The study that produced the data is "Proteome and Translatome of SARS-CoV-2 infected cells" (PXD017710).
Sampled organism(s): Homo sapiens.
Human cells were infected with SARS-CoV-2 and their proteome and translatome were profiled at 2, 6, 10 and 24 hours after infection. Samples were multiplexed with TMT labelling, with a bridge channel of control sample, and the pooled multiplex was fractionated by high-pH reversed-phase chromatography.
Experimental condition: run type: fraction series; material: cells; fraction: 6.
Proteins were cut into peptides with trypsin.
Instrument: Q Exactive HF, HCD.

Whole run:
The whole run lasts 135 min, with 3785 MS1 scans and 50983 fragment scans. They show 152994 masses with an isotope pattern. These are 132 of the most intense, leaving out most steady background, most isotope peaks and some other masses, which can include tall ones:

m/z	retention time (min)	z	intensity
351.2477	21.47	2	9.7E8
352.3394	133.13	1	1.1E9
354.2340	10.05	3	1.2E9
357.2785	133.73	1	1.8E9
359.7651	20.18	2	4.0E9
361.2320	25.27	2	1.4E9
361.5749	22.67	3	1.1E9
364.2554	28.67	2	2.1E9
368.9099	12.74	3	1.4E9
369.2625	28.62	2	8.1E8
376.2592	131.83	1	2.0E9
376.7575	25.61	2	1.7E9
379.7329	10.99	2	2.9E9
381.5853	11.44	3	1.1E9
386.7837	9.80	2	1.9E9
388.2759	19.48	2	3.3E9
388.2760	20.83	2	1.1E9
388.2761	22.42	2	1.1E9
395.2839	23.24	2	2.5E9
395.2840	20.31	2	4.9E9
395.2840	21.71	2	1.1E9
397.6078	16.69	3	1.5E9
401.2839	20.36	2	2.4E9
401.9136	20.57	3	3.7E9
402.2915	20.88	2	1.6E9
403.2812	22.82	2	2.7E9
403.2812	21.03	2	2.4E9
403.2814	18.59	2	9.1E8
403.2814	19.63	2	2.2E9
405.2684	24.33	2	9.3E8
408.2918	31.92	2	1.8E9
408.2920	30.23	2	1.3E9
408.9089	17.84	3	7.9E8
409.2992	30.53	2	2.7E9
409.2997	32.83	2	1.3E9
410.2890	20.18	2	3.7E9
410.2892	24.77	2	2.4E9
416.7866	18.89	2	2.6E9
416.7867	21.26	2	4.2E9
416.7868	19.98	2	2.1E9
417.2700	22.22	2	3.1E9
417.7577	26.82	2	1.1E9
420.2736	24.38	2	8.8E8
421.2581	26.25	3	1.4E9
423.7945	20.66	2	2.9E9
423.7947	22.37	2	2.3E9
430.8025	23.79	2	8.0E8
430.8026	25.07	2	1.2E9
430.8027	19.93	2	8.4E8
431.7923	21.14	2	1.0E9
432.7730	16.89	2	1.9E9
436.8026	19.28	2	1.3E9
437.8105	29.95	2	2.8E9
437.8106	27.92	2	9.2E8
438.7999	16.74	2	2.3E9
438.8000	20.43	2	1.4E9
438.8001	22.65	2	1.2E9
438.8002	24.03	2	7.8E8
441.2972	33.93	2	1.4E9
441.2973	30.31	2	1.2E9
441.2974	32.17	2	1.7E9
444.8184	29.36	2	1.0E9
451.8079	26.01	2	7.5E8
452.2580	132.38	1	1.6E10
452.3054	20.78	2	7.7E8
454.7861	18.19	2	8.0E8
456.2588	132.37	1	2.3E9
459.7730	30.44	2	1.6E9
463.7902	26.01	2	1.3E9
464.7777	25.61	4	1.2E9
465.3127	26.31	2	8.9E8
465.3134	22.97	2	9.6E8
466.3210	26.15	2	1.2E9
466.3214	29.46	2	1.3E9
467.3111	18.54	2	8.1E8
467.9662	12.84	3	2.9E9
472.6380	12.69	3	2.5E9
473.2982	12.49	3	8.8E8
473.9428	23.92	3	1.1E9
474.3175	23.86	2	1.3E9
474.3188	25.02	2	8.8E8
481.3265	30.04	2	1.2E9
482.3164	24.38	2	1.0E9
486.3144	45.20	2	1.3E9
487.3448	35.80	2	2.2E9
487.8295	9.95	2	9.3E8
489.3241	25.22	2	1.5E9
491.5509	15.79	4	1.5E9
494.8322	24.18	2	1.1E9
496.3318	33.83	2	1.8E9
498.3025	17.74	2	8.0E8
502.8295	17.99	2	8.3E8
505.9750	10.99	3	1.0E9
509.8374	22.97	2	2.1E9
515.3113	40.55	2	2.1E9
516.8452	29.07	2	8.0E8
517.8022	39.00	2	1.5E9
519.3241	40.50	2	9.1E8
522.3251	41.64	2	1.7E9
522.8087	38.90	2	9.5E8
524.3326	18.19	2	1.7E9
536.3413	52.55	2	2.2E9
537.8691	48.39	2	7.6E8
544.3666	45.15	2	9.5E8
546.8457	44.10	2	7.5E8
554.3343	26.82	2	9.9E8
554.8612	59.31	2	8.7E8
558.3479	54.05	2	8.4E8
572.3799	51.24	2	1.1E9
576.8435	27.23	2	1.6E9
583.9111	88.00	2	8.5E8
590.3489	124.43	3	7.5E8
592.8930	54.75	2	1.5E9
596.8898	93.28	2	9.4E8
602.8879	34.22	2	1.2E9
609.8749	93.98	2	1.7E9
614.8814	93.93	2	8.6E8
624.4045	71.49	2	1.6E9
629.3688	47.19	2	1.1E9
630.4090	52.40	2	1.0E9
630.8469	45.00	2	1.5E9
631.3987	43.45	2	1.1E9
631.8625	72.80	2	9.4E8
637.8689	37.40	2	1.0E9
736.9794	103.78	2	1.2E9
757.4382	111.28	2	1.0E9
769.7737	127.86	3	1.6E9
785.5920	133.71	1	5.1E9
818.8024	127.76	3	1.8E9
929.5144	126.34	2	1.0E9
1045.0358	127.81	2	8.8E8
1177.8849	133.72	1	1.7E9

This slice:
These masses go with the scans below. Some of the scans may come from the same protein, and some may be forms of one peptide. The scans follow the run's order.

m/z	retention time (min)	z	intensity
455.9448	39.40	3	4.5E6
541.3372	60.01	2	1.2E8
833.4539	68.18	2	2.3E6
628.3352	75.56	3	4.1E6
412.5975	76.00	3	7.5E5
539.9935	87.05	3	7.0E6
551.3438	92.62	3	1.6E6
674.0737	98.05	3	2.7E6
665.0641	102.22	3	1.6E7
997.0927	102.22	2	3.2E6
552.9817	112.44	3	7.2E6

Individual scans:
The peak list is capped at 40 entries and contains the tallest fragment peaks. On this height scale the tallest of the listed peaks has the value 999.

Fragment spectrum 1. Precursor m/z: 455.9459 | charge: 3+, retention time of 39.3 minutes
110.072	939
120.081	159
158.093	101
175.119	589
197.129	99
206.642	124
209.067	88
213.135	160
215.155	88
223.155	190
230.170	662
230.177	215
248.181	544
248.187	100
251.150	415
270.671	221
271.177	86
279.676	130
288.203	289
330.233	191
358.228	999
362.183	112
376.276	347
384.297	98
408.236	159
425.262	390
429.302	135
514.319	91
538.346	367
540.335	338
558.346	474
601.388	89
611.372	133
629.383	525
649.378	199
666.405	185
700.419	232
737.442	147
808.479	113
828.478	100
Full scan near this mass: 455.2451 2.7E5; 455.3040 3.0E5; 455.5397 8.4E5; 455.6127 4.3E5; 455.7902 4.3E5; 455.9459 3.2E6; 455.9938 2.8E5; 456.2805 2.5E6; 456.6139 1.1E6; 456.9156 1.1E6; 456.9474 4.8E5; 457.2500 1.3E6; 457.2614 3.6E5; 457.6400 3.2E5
First choice: [+229.1629]-QVTAAQLHLR (very strong, 99%)
From: Large ribosomal subunit protein uL13m (MRPL13, Q9BYD1)
Explained peaks:
  358.228 b1
  110.072 imm. H
  230.170 tag ion
  175.119 y1
  629.383 b4
  558.346 b3
  251.150 internal-LH
  425.262 y3
  538.346 y4
  540.335 b3-18
  288.203 y2
  700.419 b5
  649.378 y5-17
  330.233 a1
  223.155 internal-LH-28
  666.405 y5
  213.135 y3(2+)
  408.236 y3-17
  737.442 y6
  429.302 a2
  611.372 b4-18
  808.479 y7
  158.093 y1-17
  828.478 b6
  601.388 a4
  271.177 y2-17

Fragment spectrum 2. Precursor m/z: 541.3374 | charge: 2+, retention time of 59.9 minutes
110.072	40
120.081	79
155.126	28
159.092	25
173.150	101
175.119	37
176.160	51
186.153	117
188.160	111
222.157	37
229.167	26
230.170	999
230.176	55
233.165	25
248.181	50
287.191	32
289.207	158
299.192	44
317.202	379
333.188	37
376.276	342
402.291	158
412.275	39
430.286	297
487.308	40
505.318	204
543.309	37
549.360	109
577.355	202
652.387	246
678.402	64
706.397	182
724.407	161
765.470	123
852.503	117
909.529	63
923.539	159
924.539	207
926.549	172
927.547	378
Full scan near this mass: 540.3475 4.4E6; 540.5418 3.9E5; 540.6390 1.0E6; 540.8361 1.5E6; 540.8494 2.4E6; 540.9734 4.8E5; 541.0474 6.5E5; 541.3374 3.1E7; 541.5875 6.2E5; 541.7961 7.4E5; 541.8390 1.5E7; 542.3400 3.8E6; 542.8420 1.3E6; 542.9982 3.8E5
First choice: not identified

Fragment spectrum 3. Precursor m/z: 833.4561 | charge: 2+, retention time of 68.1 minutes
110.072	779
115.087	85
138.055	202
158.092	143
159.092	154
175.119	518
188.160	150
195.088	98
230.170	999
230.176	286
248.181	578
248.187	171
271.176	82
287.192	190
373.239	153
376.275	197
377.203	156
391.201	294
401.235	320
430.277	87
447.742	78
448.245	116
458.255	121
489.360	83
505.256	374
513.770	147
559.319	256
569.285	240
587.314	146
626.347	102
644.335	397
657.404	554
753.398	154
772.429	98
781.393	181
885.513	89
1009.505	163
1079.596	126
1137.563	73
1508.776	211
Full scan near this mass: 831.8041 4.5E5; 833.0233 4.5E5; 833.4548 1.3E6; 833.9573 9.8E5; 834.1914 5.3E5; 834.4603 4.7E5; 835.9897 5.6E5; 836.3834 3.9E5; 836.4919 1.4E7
First choice: [+229.1629]-GNWGHLDQVAALR (very strong, 99%)
From: Liver carboxylesterase 1 (CES1, P23141)
Explained peaks:
  230.170 tag ion
  110.072 imm. H
  657.404 y6
  175.119 y1
  644.335 b4
  505.256 b7(2+)
  401.235 b2
  559.319 a3
  569.285 b8(2+)
  287.192 b1
  781.393 b5
  1009.505 b7
  753.398 a5
  159.092 imm. W
  373.239 a2
  587.314 b3
  158.092 y1-17
  1079.596 y10
  195.088 internal-GH
  772.429 y7
  885.513 y8
  430.277 y4
  271.176 y2-17
  447.742 b6(2+)
  1137.563 b8

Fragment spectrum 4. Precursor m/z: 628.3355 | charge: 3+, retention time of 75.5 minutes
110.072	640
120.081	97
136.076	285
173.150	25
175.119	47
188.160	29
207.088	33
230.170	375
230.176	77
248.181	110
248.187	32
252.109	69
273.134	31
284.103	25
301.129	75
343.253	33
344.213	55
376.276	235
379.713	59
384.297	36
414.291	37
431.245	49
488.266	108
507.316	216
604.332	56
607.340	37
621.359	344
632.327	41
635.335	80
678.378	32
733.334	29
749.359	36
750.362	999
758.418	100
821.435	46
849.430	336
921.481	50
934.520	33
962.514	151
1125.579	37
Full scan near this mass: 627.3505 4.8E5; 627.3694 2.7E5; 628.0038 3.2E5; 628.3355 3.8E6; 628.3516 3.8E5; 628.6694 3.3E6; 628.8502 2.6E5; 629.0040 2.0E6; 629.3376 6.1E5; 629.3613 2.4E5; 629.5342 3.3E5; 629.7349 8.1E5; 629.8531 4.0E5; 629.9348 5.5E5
First choice: [+229.1629]-NSGFDVLYHNMK[+229.1629] (very strong, 99%)
From: F-BAR domain only protein 2 (FCHO2, Q0JRZ9)
Explained peaks:
  750.362 b5
  110.072 imm. H
  230.170 tag ion
  621.359 y3
  849.430 b6
  136.076 imm. Y
  376.276 y1
  507.316 y2
  962.514 b7
  488.266 b3
  758.418 y4
  120.081 imm. F
  635.335 b4
  301.129 internal-YH
  252.109 internal-HN
  379.713 y4(2+)
  604.332 y3-17
  344.213 b1
  921.481 y5
  431.245 b2
  821.435 a6
  607.340 a4
  1125.579 b8
  934.520 a7
  273.134 internal-YH-28
  733.334 b5-17

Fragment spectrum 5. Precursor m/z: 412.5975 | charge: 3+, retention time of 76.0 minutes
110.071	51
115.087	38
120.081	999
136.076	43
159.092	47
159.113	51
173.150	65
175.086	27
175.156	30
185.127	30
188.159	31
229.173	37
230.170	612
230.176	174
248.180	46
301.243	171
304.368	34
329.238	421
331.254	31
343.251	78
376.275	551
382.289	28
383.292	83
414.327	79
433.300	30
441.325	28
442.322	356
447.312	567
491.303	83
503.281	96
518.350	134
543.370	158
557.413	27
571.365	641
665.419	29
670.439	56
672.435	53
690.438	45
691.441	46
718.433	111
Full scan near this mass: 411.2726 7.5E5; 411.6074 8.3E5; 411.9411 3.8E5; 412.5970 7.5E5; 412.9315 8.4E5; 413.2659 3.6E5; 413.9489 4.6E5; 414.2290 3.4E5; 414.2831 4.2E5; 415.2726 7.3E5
First choice: [+229.1629]-VIEFAAK[+229.1629] (very strong, 99%)
From: Condensin complex subunit 3 (NCAPG, Q9BPX3)
Explained peaks:
  120.081 imm. F
  571.365 b3
  230.170 tag ion
  447.312 y2
  376.275 y1
  329.238 b1
  442.322 b2
  301.243 a1
  543.370 a3
  518.350 y3
  718.433 b4
  414.327 a2
  690.438 a4
  665.419 y4

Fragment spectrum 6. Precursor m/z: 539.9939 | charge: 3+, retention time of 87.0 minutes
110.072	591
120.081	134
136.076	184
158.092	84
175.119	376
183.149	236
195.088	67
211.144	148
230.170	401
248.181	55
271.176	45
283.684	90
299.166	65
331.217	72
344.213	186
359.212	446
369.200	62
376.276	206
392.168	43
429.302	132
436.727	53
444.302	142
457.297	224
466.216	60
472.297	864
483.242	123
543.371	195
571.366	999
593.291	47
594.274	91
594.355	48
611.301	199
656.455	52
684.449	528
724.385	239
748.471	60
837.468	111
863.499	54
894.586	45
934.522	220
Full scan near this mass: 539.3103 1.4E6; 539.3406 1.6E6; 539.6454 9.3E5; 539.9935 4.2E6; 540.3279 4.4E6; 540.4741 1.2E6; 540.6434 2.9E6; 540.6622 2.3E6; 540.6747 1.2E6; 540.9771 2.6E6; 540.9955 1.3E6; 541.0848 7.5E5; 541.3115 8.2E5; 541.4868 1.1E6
First choice: [+229.1629]-ELVIPLIQNGHR (very strong, 99%)
From: G-patch domain and KOW motifs-containing protein (GPKOW, Q92917)
Explained peaks:
  571.366 b3
  472.297 b2
  110.072 imm. H
  684.449 b4
  359.212 b1
  230.170 tag ion
  175.119 y1
  724.385 y6
  183.149 internal-IP-28
  934.522 y8
  611.301 y5
  543.371 a3
  211.144 internal-IP
  444.302 a2
  483.242 y4
  837.468 y7
  594.274 y5-17
  158.092 y1-17
  331.217 a1
  195.088 internal-GH
  369.200 y3
  466.216 y4-17
  656.455 a4
  894.586 b6

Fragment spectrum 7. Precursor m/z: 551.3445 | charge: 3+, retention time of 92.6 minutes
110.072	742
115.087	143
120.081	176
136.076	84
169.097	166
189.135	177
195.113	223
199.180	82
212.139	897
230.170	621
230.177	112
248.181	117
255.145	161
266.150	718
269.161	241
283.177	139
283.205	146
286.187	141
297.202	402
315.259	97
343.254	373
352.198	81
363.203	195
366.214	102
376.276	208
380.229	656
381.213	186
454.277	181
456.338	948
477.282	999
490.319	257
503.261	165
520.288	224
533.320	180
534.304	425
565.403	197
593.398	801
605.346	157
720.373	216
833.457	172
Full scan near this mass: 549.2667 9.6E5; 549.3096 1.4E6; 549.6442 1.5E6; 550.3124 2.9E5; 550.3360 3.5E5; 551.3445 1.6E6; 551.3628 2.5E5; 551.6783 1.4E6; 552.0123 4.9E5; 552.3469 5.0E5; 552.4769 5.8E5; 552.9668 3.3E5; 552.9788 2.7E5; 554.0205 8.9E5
First choice: [+229.1629]-LLHIIIDDNK[+229.1629] (very strong, 99%)
From: Condensin complex subunit 3 (NCAPG, Q9BPX3)
Explained peaks:
  456.338 b2
  593.398 b3
  110.072 imm. H
  230.170 tag ion
  297.202 b3(2+)
  343.254 b1
  490.319 y2
  720.373 y4
  376.276 y1
  565.403 a3
  833.457 y5
  605.346 y3
  315.259 a1

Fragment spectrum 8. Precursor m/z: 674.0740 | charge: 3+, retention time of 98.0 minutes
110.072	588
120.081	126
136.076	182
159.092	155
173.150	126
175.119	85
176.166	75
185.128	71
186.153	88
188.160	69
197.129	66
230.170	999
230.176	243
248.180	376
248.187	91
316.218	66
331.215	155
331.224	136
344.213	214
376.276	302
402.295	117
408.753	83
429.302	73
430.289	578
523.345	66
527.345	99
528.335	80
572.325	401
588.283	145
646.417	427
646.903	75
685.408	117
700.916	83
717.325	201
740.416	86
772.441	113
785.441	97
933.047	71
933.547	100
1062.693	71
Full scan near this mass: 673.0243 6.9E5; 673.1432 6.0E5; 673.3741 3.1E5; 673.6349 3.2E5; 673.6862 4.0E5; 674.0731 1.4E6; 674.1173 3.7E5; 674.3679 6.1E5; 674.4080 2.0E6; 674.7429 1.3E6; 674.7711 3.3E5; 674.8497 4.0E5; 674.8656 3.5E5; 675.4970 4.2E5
First choice: [+229.1629]-NLDLSWSELK[+229.1629]K[+229.1629] (very strong, 99%)
From: Nuclear pore complex protein Nup160 (NUP160, Q12769)
Explained peaks:
  230.170 tag ion
  572.325 b3
  376.276 y1
  344.213 b1
  159.092 imm. W
  685.408 b4
  772.441 b5
  429.302 a2
  1062.693 y5
  316.218 a1

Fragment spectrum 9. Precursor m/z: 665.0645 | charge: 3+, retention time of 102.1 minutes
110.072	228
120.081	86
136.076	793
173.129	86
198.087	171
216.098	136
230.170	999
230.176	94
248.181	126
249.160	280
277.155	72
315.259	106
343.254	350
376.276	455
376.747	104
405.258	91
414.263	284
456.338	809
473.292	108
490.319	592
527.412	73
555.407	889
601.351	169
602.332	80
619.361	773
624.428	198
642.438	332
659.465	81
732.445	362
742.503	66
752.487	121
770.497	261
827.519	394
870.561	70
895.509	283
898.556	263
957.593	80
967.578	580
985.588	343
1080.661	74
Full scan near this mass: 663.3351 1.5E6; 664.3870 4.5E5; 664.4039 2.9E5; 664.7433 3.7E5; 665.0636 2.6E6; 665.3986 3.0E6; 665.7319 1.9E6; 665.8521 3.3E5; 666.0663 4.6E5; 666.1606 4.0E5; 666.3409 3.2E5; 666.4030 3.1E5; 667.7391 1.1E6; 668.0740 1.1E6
First choice: [+229.1629]-LLVSQGASIYIENK[+229.1629] (very strong, 99%)
From: 26S proteasome non-ATPase regulatory subunit 10 (PSMD10, O75832)
Explained peaks:
  230.170 tag ion
  555.407 b3
  456.338 b2
  136.076 imm. Y
  619.361 y3
  490.319 y2
  967.578 b8-18
  376.276 y1
  827.519 b6
  732.445 y4
  343.254 b1
  985.588 b8
  642.438 b4
  895.509 y5
  249.160 internal-IY-28
  898.556 b7
  770.497 b5
  624.428 b4-18
  198.087 internal-SQ-18
  601.351 y3-18
  216.098 internal-SQ
  752.487 b5-18
  473.292 y2-17
  315.259 a1
  602.332 y3-17
  957.593 a8
  1080.661 b9-18
  527.412 a3
  277.155 internal-IY
  870.561 a7
  742.503 a5

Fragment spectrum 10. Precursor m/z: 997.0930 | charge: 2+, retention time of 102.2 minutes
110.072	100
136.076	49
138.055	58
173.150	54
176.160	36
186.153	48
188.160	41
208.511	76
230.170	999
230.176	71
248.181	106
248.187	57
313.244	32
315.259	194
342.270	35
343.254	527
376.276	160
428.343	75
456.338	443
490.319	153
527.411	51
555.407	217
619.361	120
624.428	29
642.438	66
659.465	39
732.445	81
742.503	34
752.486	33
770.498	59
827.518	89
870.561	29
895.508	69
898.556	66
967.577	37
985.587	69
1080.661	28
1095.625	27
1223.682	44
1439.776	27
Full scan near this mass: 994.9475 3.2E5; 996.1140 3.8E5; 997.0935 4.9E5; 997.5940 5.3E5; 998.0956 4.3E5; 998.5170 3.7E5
The same neutral mass as scan 9, at another charge and at about the same time. Recurring here: scan 9's b6, b7, b8, y1, y2, y3, y4 and y5.
First choice: [+229.1629]-LLVSQGASIYIENK[+229.1629] (very strong, 99%)
From: 26S proteasome non-ATPase regulatory subunit 10 (PSMD10, O75832)
Explained peaks:
  230.170 tag ion
  343.254 b1
  456.338 b2
  555.407 b3
  315.259 a1
  376.276 y1
  490.319 y2
  619.361 y3
  827.518 b6
  732.445 y4
  428.343 a2
  895.508 y5
  985.587 b8
  898.556 b7
  642.438 b4
  770.498 b5
  527.411 a3
  136.076 imm. Y
  1223.682 y9
  967.577 b8-18
  742.503 a5
  752.486 b5-18
  624.428 b4-18
  870.561 a7
  1080.661 b9-18
  1095.625 y7

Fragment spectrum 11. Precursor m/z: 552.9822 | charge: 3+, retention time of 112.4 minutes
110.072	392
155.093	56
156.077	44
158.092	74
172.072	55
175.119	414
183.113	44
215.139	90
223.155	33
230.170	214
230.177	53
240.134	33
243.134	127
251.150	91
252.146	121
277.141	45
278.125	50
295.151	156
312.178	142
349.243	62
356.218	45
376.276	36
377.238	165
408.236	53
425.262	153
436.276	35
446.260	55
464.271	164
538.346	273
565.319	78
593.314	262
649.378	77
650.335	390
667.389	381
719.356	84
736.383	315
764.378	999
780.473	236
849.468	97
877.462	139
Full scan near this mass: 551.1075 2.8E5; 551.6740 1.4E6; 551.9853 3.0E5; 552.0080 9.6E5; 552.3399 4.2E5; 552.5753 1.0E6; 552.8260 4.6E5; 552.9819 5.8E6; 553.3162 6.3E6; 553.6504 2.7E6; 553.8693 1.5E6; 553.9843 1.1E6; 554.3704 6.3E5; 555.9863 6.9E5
First choice: [+229.1629]-FSEGNILELLHR (very strong, 99%)
From: Condensin complex subunit 3 (NCAPG, Q9BPX3)
Explained peaks:
  764.378 b5
  175.119 y1
  110.072 imm. H
  650.335 b4
  667.389 y5
  736.383 a5
  538.346 y4
  593.314 b3
  780.473 y6
  230.170 tag ion
  377.238 b1
  464.271 b2
  295.151 y2-17
  425.262 y3
  312.178 y2
  877.462 b6
  243.134 internal-LE
  849.468 a6
  251.150 internal-LH
  215.139 internal-LE-28
  565.319 a3
  649.378 y5-18
  158.092 y1-17
  349.243 a1
  172.072 internal-GN
  446.260 b2-18
  408.236 y3-17
  356.218 internal-ILE
  436.276 a2
  223.155 internal-LH-28

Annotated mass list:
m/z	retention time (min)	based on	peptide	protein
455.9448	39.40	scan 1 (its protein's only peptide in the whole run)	[+229.1629]-QVTAAQLHLR	MRPL13 (rests on one peptide)
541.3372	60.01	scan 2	not assigned	-
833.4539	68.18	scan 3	[+229.1629]-GNWGHLDQVAALR	CES1
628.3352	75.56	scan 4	[+229.1629]-NSGFDVLYHNMK[+229.1629]	FCHO2
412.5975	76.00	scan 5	[+229.1629]-VIEFAAK[+229.1629]	NCAPG
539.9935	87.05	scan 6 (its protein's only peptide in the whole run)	[+229.1629]-ELVIPLIQNGHR	GPKOW (rests on one peptide)
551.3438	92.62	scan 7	[+229.1629]-LLHIIIDDNK[+229.1629]	NCAPG
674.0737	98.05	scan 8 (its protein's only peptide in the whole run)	[+229.1629]-NLDLSWSELK[+229.1629]K[+229.1629]	NUP160 (rests on one peptide)
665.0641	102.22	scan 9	[+229.1629]-LLVSQGASIYIENK[+229.1629]	PSMD10
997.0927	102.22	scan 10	[+229.1629]-LLVSQGASIYIENK[+229.1629]	PSMD10
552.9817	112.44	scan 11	[+229.1629]-FSEGNILELLHR	NCAPG

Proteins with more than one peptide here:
- Scans 5, 7 and 11: 3 peptides of Condensin complex subunit 3 (NCAPG, Q9BPX3). These scans cover residues 68-74, 276-287 and 448-457 of its 1015 residues.